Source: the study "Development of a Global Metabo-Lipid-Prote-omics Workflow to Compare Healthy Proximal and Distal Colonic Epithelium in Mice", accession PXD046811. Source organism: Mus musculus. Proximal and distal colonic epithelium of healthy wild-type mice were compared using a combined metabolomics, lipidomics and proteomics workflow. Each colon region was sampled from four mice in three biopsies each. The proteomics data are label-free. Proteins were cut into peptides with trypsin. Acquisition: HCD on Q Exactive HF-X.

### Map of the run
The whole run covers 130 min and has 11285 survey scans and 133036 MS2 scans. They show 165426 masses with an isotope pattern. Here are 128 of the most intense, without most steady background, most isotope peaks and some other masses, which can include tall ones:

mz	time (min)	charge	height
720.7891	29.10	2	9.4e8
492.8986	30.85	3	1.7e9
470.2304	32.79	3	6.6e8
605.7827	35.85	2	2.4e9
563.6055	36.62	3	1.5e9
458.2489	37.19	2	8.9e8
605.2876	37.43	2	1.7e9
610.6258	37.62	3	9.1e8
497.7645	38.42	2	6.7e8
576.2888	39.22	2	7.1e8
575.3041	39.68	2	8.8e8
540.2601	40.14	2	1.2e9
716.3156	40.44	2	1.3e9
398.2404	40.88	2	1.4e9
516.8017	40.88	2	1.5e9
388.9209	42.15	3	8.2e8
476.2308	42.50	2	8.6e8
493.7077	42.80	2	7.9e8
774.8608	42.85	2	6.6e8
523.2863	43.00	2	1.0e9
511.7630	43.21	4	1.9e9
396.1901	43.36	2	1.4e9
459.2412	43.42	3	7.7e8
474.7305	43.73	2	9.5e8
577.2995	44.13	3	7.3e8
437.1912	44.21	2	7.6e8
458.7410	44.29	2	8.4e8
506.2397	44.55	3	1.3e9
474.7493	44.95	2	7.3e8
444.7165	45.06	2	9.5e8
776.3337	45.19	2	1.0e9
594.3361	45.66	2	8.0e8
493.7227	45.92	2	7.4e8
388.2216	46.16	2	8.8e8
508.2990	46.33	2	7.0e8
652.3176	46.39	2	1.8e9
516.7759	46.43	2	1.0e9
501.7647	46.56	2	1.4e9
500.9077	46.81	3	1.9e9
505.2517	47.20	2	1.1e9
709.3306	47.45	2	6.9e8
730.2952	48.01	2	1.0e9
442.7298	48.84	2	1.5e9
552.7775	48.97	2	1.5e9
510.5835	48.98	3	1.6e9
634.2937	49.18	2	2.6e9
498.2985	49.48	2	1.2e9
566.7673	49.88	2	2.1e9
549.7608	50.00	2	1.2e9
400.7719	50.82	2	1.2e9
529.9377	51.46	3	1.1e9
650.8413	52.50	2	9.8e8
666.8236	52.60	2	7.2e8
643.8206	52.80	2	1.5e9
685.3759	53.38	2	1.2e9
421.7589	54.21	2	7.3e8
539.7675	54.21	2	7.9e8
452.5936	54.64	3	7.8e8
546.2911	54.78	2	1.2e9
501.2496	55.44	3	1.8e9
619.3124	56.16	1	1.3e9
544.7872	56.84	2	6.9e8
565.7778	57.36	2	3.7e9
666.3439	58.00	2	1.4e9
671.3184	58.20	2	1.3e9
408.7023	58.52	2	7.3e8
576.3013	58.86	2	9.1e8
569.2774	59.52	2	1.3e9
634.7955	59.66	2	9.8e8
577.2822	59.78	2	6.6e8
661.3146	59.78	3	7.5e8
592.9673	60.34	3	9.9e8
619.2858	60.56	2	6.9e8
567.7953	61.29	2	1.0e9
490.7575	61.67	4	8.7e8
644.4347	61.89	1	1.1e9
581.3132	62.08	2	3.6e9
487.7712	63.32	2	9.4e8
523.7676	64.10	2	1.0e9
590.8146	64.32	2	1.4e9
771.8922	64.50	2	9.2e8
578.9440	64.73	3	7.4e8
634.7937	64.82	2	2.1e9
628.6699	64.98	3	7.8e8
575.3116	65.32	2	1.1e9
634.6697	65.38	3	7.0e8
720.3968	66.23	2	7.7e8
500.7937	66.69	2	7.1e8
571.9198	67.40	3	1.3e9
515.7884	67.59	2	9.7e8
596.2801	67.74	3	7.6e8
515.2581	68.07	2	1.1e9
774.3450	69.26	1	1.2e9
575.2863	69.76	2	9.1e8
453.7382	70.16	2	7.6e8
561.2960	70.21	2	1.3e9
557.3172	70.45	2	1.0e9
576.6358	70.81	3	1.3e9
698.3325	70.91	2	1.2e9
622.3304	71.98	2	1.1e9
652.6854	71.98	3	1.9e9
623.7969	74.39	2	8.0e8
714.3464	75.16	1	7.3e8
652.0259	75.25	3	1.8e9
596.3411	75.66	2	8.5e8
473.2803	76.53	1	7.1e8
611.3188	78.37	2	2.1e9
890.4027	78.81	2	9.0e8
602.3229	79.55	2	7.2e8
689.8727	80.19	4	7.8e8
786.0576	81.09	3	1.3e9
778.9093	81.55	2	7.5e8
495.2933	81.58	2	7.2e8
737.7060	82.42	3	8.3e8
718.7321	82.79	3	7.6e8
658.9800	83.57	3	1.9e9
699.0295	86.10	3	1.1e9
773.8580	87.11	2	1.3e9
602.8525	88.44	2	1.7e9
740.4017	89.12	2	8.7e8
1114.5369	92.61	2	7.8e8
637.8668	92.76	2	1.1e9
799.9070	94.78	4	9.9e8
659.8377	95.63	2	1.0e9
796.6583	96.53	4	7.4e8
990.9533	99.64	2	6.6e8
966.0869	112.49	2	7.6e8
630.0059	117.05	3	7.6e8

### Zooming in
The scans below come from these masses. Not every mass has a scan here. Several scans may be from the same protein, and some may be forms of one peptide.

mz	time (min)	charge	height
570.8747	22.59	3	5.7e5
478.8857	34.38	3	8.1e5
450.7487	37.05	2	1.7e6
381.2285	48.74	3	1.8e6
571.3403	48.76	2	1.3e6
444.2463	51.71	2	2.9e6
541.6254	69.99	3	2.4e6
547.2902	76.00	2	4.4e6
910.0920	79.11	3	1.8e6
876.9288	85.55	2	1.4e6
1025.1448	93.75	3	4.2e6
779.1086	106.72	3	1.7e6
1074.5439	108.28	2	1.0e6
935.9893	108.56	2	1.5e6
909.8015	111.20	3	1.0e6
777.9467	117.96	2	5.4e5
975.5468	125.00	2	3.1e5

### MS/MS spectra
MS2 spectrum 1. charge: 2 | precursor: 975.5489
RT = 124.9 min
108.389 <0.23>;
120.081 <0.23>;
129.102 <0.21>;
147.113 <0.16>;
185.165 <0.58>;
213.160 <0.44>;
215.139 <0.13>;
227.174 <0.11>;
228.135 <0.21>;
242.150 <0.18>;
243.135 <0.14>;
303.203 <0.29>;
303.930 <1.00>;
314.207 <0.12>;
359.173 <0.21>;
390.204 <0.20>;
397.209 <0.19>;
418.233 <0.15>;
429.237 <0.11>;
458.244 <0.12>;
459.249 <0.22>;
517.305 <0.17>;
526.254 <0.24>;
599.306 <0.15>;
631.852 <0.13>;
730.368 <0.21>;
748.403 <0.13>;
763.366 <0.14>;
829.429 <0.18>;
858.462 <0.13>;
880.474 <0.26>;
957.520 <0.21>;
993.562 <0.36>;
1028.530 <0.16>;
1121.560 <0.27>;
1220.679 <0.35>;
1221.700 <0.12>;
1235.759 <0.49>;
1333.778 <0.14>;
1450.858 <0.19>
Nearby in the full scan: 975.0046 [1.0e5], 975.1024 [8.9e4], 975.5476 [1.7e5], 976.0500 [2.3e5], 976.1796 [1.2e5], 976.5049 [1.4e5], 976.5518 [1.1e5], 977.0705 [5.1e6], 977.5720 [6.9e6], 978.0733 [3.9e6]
Annotation:
147.113  y1+
397.209  y3+
526.254  y4+
880.474  y7+
993.562  y8+
1220.679  y10+
1333.778  y11+
213.160  b2+
314.207  b3+
429.237  b4+
957.520  b9+
129.102  y1-H2O+
599.306  b6-H2O+
185.165  a2+
Candidates:
* VITDSTLNLIQLLESYK [99%]
Source protein: Tripartite motif-containing protein 16 (Trim16, Q99PP9)

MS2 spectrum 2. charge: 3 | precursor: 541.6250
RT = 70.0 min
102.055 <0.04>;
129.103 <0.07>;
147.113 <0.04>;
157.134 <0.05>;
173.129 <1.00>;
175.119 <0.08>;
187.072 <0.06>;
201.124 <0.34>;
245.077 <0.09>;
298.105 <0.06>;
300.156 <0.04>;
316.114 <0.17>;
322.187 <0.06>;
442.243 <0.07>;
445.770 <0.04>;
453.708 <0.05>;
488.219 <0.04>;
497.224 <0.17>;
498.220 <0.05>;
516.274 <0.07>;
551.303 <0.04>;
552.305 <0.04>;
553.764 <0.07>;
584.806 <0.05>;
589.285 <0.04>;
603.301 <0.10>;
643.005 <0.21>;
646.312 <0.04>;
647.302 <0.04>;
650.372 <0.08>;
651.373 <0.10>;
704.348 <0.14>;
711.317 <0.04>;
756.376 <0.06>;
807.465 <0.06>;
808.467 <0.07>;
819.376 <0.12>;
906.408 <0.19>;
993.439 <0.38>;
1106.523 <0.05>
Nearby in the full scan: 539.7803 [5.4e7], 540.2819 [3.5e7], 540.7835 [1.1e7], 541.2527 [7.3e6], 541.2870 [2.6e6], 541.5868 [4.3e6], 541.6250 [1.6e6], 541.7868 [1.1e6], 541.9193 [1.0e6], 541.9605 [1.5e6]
Annotation:
147.113  y1+
445.770  y8++
646.312  b6+
129.103  y1-H2O+
102.055  immonium E
Candidates:
* KTEDTASPSIYIGLK [60%]
Source protein: Tripartite motif-containing protein 16 (Trim16, Q99PP9), if the peptide is right
Probable co-eluting peptide: SLEDALSSDTSGHFR (3+, m/z 541.25): y1+ 175.119, b2+ 201.124, y2+ 322.187, y5+ 603.301, y6+ 704.348, y7+ 819.376, y8+ 906.408, y9+ 993.439, y10+ 1106.523

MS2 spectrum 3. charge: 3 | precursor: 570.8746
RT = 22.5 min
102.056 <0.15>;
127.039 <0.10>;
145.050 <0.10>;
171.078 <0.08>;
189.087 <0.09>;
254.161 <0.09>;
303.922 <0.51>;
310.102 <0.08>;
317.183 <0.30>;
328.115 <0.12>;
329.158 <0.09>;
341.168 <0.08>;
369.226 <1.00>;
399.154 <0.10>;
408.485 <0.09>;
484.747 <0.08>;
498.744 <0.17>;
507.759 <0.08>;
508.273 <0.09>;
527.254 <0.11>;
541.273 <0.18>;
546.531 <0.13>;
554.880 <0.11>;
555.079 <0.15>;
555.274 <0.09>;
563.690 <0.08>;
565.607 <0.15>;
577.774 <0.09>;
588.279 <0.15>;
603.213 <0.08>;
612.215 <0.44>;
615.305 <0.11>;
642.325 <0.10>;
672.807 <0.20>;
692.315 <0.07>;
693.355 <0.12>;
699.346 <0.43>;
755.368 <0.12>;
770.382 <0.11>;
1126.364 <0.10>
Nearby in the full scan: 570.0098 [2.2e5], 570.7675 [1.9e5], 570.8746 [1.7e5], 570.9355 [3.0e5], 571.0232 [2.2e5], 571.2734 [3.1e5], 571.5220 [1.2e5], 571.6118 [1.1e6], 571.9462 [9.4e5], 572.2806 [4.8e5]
Annotation:
1126.364  y8+
563.690  y8++
612.215  y9++
603.213  y9-H2O++
328.115  b3-H2O+
399.154  b4-H2O+
102.056  a1+
189.087  a2+
Candidates:
* ESEAAPSSC[Carbamidomethyl]C[Carbamidomethyl]C[Carbamidomethyl]HC[Carbamidomethyl]R [60%]
Source protein: Selenoprotein P (Selenop, P70274), if the peptide is right

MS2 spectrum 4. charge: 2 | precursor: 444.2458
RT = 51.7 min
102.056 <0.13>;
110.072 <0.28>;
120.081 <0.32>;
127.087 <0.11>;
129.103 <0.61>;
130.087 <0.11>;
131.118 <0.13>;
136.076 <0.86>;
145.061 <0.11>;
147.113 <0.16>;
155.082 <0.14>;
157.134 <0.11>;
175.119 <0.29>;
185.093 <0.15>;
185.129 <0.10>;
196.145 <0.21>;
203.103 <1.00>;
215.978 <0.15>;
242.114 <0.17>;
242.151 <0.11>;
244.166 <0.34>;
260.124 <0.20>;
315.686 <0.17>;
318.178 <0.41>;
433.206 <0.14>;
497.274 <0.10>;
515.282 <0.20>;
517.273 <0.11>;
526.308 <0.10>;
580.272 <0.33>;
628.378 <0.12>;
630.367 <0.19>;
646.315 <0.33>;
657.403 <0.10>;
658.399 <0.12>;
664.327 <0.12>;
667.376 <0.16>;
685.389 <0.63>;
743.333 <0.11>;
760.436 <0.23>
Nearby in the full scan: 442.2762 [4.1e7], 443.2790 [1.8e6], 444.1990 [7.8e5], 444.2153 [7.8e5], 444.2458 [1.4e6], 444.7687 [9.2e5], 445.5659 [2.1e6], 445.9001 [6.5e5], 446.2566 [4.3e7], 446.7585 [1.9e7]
Annotation:
203.103  y2+
260.124  y3+
515.282  b5+
685.389  b7+
185.093  y2-H2O+
242.114  y3-H2O+
497.274  b5-H2O+
667.376  b7-H2O+
Candidates:
* KGTLDLGPS [90%]
Source protein: Fucose mutarotase (Fuom, Q8R2K1)

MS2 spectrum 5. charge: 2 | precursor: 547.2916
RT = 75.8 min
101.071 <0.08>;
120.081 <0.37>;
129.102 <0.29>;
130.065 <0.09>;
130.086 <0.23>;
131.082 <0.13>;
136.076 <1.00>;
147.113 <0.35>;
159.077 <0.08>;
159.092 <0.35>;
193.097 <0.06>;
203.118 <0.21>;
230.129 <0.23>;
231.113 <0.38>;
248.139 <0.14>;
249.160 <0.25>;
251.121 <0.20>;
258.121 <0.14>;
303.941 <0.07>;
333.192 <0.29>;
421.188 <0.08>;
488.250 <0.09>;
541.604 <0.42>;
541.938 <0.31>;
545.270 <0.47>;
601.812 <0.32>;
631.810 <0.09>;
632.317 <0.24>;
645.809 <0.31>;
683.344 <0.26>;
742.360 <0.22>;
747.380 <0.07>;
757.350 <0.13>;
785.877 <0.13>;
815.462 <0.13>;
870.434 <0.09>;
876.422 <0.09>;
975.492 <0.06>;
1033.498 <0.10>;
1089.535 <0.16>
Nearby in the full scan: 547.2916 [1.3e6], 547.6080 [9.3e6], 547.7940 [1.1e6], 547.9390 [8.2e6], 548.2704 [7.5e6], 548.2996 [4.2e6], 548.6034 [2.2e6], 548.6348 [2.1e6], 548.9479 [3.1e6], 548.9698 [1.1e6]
Annotation:
147.113  y1+
815.462  y7+
129.102  y1-H2O+
130.086  y1-NH3+
251.121  a2+
101.071  immonium Q
120.081  immonium F
Candidates:
* FMELNLAQK [90%]
Source protein: Prefoldin subunit 3 (Vbp1, P61759)
Probable co-eluting peptide: QFYINVEREEWK (3+, m/z 547.61): y2+ 333.192, y5+ 747.380, y6+ 876.422, y7+ 975.492, y8+ 1089.535

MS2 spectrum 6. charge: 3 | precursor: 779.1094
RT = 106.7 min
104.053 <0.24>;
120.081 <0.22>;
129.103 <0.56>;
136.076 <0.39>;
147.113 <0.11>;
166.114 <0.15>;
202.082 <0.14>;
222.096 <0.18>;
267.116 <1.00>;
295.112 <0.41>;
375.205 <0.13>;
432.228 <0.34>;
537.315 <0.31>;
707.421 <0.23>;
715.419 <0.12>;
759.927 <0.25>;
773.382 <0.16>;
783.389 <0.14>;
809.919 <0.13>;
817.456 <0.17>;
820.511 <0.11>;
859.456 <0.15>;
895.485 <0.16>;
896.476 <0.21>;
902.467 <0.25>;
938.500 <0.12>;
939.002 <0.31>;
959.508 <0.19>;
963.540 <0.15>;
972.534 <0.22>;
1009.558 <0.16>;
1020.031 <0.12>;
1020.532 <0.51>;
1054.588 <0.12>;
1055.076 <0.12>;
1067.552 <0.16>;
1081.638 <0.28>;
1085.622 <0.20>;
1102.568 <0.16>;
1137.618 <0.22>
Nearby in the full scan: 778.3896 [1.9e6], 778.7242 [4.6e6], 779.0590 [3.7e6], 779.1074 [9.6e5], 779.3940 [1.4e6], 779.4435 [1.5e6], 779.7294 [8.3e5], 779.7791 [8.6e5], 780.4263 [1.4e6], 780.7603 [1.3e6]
Annotation:
147.113  y1+
783.389  y6+
896.476  y7+
1009.558  y8+
1137.618  y9+
1054.588  y18++
972.534  b9+
1085.622  b10+
129.103  y1-H2O+
938.500  y16-H2O++
939.002  y16-NH3++
136.076  immonium Y
Candidates:
* KVITDSTLNLIQLLESYKEK [90%]
Source protein: Tripartite motif-containing protein 16 (Trim16, Q99PP9)

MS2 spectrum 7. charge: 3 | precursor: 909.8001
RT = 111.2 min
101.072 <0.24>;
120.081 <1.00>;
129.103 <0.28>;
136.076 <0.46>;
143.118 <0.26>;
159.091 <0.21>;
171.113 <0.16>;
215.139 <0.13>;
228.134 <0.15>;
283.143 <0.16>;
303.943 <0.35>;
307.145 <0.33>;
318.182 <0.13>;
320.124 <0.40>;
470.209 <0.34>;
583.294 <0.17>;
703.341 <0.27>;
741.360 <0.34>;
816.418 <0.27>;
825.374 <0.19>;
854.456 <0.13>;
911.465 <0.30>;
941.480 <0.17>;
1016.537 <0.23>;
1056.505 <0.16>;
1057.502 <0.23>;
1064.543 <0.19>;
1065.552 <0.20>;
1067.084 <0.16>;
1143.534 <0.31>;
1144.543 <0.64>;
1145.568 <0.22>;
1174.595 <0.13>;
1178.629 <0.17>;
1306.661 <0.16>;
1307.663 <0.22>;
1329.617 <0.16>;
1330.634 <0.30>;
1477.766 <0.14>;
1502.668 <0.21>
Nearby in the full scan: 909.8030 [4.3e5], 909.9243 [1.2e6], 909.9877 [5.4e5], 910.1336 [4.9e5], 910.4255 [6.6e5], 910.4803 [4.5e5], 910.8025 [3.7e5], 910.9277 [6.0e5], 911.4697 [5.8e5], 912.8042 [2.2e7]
Annotation:
703.341  y6+
816.418  y7+
1016.537  y9+
1307.663  y23++
228.134  b2+
101.072  immonium Q
Candidates:
* LNQEDSDNEKIALLQSLLDDANLR [60%]
Source protein: Protein Hook homolog 3 (Hook3, Q8BUK6), if the peptide is right
Probable co-eluting peptide: GIFGDWSDSISALYC[Carbamidomethyl]K (2+, m/z 909.93): b2+ 171.113, y2+ 307.145, b3+ 318.182, y3+ 470.209, y4+ 583.294, y6+ 741.360, y8+ 941.480, y9+ 1056.505, y10+ 1143.534, y11+ 1329.617

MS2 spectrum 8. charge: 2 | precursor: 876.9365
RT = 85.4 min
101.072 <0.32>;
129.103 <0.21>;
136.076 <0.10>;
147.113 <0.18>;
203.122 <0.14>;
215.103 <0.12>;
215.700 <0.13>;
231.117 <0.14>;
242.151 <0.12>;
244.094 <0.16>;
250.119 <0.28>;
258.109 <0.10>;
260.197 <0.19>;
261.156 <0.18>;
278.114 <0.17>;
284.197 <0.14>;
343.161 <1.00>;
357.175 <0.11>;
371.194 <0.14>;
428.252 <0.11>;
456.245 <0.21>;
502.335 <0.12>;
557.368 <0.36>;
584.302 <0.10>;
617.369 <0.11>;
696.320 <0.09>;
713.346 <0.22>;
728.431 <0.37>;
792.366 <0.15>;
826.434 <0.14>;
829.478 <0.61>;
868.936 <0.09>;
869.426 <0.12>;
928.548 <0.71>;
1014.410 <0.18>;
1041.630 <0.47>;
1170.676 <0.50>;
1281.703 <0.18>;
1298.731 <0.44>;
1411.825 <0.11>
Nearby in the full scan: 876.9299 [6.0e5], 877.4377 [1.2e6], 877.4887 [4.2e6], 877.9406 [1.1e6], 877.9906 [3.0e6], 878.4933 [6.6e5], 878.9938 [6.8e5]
Annotation:
231.117  b2+
696.320  y12-H2O++
203.122  a2+
101.072  immonium Q
Candidates:
* MVLGSTFEDEQEVIR [60%]
Source protein: Cytochrome P450 20A1 (Cyp20a1, Q8BKE6), if the peptide is right
Probable co-eluting peptide: VDQIQEIVTGNPTVIK (2+, m/z 877.49): y1+ 147.113, b2+ 215.103, y2+ 260.197, b3+ 343.161, b4+ 456.245, y5+ 557.368, b5+ 584.302, b6+ 713.346, y7+ 728.431, b7+ 826.434, y8+ 829.478, y9+ 928.548, y10+ 1041.630, y11+ 1170.676, y12+ 1298.731, y13+ 1411.825

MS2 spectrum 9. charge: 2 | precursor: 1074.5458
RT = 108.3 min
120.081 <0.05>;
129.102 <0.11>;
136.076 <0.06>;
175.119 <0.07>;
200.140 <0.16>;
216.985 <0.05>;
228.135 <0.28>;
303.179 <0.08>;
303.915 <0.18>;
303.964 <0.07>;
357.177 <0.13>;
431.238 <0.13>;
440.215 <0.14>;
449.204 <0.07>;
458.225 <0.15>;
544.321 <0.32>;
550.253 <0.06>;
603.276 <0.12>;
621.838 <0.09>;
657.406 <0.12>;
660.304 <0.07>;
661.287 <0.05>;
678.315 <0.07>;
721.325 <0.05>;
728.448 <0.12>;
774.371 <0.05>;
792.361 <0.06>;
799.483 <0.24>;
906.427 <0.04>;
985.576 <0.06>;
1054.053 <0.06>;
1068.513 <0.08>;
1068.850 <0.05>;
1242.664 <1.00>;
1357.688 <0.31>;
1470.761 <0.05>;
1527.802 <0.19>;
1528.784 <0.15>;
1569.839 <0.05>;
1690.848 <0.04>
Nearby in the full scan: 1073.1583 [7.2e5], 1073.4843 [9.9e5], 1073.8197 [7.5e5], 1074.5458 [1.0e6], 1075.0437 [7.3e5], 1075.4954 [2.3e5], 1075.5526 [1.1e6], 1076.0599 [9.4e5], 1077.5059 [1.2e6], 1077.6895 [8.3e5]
Annotation:
175.119  y1+
303.179  y2+
431.238  y3+
544.321  y4+
657.406  y5+
728.448  y6+
799.483  y7+
985.576  y9+
1242.664  y11+
621.838  y11++
1357.688  y12+
1470.761  y13+
1527.802  y14+
1690.848  y15+
228.135  b2+
357.177  b3+
458.225  b4+
678.315  b6+
906.427  b8+
440.215  b4-H2O+
603.276  b5-H2O+
660.304  b6-H2O+
661.287  b6-NH3+
774.371  b7-NH3+
200.140  a2+
449.204  int(YGLD)
136.076  immonium Y
Candidates:
* NLETYGLDPC[Carbamidomethyl]SVAAILQQR [99%]
Source protein: Eukaryotic translation initiation factor 2D (Eif2d, Q61211)

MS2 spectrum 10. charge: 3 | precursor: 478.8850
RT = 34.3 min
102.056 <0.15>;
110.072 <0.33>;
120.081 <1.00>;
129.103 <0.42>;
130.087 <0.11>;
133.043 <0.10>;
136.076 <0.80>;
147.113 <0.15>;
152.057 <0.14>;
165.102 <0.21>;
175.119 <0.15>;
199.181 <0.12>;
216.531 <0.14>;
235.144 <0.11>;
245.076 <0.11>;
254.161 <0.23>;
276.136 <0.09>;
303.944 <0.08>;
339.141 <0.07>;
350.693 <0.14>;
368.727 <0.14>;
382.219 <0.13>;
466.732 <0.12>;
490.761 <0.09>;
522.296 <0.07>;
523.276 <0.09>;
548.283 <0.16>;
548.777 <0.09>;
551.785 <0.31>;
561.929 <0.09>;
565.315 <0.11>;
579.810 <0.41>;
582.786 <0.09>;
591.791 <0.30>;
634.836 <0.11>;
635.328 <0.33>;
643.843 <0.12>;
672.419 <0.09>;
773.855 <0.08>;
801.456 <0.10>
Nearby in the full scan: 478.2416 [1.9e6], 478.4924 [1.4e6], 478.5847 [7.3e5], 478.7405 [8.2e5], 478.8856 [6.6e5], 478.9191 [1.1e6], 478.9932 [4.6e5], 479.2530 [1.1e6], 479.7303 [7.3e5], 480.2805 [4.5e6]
Annotation:
175.119  y1+
466.732  y9++
523.276  y10++
551.785  y11++
102.056  immonium E
133.043  immonium C(cam)
Candidates:
* DGC[Carbamidomethyl]GLETAAGN[Deamidated]GRR [70%]
Source protein: Prefoldin subunit 3 (Vbp1, P61759), if the peptide is right

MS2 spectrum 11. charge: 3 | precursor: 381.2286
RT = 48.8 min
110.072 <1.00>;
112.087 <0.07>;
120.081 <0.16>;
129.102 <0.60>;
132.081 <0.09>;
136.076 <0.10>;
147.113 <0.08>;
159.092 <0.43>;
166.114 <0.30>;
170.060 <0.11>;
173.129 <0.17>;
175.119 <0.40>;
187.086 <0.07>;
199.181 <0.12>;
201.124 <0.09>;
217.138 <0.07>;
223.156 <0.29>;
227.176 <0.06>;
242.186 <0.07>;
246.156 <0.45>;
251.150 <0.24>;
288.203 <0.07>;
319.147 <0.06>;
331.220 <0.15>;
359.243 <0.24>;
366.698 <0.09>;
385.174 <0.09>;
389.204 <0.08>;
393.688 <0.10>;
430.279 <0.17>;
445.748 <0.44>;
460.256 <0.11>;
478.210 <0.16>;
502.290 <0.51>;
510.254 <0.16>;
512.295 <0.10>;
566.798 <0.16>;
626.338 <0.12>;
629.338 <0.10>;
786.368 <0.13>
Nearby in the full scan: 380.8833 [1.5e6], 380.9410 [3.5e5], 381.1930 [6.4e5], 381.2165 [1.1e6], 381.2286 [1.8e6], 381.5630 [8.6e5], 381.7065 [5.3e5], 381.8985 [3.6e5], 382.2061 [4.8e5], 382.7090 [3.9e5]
Annotation:
175.119  y1+
246.156  y2+
359.243  y3+
430.279  y4+
242.186  b2+
112.087  immonium R-NH3
Candidates:
* LKLNENAIAR [99%]
Source protein: Tripartite motif-containing protein 16 (Trim16, Q99PP9)

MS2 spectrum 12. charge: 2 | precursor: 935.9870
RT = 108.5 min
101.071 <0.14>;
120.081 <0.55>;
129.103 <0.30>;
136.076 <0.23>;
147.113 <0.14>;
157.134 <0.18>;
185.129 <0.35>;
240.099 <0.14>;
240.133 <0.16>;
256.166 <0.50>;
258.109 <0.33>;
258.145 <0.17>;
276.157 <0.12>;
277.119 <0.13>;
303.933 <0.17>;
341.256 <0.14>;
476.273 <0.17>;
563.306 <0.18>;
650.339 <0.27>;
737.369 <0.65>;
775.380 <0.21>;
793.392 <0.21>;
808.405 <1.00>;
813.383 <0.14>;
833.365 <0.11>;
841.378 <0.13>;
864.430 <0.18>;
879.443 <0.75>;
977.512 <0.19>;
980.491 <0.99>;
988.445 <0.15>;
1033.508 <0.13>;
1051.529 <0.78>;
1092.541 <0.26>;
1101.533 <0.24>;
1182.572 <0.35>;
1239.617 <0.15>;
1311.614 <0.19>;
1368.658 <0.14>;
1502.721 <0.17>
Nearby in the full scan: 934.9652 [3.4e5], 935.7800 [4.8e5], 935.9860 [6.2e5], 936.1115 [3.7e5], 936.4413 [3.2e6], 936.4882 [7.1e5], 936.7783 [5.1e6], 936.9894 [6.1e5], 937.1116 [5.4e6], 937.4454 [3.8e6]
Annotation:
147.113  y1+
841.378  y6+
988.445  y7+
1101.533  y8+
1502.721  y12+
808.405  y13++
879.443  y15++
185.129  b2+
256.166  b3+
129.103  y1-H2O+
157.134  a2+
120.081  immonium F
136.076  immonium Y
Candidates:
* LAAISNTVLFLEEYC[Carbamidomethyl]K [99%]
Source protein: Tripartite motif-containing protein 16 (Trim16, Q99PP9)
Probable co-eluting peptide: EKLC[Carbamidomethyl]YVALDFEQEMATAASSSSLEK (3+, m/z 936.44): b2+ 258.145, y2+ 276.157, y4+ 476.273, y5+ 563.306, y6+ 650.339, y7+ 737.369, b6+ 793.392, b7+ 864.430, b8+ 977.512, y10+ 980.491, y11+ 1051.529, b9+ 1092.541, y12+ 1182.572, b10+ 1239.617, y13+ 1311.614, b11+ 1368.658

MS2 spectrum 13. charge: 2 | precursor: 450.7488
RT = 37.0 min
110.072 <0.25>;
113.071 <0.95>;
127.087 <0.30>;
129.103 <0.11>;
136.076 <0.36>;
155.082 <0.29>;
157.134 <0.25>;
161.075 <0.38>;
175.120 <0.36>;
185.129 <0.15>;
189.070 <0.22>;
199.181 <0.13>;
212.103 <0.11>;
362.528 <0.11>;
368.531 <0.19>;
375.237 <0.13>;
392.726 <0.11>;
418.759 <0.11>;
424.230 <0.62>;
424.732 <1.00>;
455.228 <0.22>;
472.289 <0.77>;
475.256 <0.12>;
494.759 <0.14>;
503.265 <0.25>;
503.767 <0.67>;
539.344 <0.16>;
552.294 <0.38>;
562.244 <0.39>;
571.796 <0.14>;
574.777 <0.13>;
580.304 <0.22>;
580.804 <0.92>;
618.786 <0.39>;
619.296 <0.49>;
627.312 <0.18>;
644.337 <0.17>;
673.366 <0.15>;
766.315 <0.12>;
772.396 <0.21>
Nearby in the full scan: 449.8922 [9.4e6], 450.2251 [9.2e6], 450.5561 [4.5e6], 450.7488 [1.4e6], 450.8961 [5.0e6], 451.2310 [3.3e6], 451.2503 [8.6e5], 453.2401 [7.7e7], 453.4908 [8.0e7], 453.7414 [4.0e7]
Annotation:
175.120  y1+
673.366  y6+
Candidates:
* LNENAIAR [55%]
* KQVSGPER [15%]
* LNQELQR [10%]
Source protein: Tripartite motif-containing protein 16 (Trim16, Q99PP9), if the peptide is right

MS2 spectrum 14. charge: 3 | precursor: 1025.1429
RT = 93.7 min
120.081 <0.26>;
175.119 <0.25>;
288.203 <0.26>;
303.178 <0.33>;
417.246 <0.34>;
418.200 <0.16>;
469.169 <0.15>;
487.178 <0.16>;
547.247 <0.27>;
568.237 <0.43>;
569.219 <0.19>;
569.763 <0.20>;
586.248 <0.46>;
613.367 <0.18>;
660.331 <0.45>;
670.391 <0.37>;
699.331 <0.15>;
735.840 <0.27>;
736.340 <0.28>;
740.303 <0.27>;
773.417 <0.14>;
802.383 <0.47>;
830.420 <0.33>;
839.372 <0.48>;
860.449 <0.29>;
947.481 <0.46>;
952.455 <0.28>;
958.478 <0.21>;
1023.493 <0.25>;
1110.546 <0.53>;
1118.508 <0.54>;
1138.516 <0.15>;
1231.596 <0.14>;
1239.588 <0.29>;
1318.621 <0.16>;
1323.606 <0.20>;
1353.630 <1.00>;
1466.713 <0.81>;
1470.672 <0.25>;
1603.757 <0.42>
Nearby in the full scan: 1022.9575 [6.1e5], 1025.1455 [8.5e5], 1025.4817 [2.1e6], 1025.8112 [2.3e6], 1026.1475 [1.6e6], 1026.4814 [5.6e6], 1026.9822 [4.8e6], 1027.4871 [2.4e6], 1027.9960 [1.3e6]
Annotation:
175.119  y1+
288.203  y2+
417.246  y3+
613.367  y5+
670.391  y6+
830.420  y7+
958.478  y8+
1118.508  y9+
1231.596  y10+
1318.621  y11+
1603.757  y14+
802.383  y14++
740.303  b7+
839.372  b8+
952.455  b9+
1023.493  b10+
1138.516  b11+
569.763  b11++
1323.606  b13+
1470.672  b14+
735.840  b14++
120.081  immonium F
736.340  b14++ iso1
Candidates:
* MGHGDEIVLADANFPTSSIC[Carbamidomethyl]QC[Carbamidomethyl]GPVEIR [99%]
Source protein: Fucose mutarotase (Fuom, Q8R2K1)

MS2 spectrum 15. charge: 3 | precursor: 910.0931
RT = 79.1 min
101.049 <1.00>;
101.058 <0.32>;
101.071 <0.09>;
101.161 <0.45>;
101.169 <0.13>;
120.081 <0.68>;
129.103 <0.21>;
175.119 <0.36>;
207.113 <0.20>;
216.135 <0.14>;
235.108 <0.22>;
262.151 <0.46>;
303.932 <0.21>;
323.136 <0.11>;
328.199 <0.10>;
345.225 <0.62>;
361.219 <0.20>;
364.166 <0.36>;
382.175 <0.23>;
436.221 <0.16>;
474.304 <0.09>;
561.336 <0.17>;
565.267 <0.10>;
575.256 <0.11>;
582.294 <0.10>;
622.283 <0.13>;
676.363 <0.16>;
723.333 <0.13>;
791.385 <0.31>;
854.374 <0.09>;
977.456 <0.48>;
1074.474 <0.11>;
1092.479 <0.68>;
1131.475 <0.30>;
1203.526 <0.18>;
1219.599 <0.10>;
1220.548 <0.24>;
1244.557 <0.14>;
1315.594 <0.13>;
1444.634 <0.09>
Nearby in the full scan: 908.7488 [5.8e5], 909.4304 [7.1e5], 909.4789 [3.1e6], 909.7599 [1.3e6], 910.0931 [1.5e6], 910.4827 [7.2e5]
Annotation: nothing assigned
Candidates: unknown

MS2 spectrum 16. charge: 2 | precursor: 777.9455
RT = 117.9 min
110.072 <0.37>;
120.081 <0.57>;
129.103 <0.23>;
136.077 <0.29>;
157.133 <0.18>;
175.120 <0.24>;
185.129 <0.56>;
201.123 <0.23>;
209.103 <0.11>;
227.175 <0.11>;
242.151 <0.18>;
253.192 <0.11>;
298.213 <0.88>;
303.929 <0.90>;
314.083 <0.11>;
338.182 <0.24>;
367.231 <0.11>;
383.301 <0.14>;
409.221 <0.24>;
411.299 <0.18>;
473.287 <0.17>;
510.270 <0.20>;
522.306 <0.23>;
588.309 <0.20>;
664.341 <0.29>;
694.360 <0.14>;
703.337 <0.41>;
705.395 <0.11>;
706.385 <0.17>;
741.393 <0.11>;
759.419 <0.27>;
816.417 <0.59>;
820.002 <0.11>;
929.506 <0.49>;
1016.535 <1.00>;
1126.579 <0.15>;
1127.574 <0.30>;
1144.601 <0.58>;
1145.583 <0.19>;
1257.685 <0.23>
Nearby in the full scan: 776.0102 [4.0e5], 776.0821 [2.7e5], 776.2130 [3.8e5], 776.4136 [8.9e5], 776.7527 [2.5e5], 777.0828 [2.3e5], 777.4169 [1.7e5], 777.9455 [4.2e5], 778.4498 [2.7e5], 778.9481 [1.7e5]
Annotation:
175.120  y1+
473.287  y4+
588.309  y5+
703.337  y6+
816.417  y7+
929.506  y8+
1016.535  y9+
1144.601  y10+
1257.685  y11+
185.129  b2+
298.213  b3+
411.299  b4+
1126.579  y10-H2O+
1127.574  y10-NH3+
157.133  a2+
383.301  a4+
201.123  int(SL)
227.175  int(LL)
242.151  int(LQ)
Candidates:
* IALLQSLLDDANLR [99%]
Source protein: Protein Hook homolog 3 (Hook3, Q8BUK6)

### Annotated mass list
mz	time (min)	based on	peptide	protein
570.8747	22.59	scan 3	ESEAAPSSC[Carbamidomethyl]C[Carbamidomethyl]C[Carbamidomethyl]HC[Carbamidomethyl]R (uncertain)	Selenop, if the peptide is right
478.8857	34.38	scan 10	DGC[Carbamidomethyl]GLETAAGN[Deamidated]GRR (uncertain)	Vbp1, if the peptide is right
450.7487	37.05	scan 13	LNENAIAR (uncertain)	Trim16, if the peptide is right
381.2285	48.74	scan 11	LKLNENAIAR	Trim16
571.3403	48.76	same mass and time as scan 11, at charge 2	LKLNENAIAR	Trim16
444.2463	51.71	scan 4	KGTLDLGPS	Fuom
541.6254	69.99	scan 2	KTEDTASPSIYIGLK (uncertain)	Trim16, if the peptide is right
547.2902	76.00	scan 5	FMELNLAQK	Vbp1
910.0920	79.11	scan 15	unlabelled	-
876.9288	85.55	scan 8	MVLGSTFEDEQEVIR (uncertain)	Cyp20a1, if the peptide is right
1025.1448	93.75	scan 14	MGHGDEIVLADANFPTSSIC[Carbamidomethyl]QC[Carbamidomethyl]GPVEIR	Fuom
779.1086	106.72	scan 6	KVITDSTLNLIQLLESYKEK	Trim16
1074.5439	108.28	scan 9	NLETYGLDPC[Carbamidomethyl]SVAAILQQR	Eif2d
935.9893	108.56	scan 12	LAAISNTVLFLEEYC[Carbamidomethyl]K	Trim16
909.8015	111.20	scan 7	LNQEDSDNEKIALLQSLLDDANLR (uncertain)	Hook3, if the peptide is right
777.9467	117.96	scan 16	IALLQSLLDDANLR	Hook3
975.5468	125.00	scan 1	VITDSTLNLIQLLESYK	Trim16

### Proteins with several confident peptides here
- Scans 1, 6, 11 and 12: 4 peptides of Tripartite motif-containing protein 16 (Trim16, Q99PP9). These scans cover residues 179-188, 264-279 and 304-323 of its 556 residues. Scans 2 and 13 may belong here too.
- Scans 4 and 14: 2 peptides of Fucose mutarotase (Fuom, Q8R2K1). These scans cover residues 22-49 and 145-153 of its 153 residues.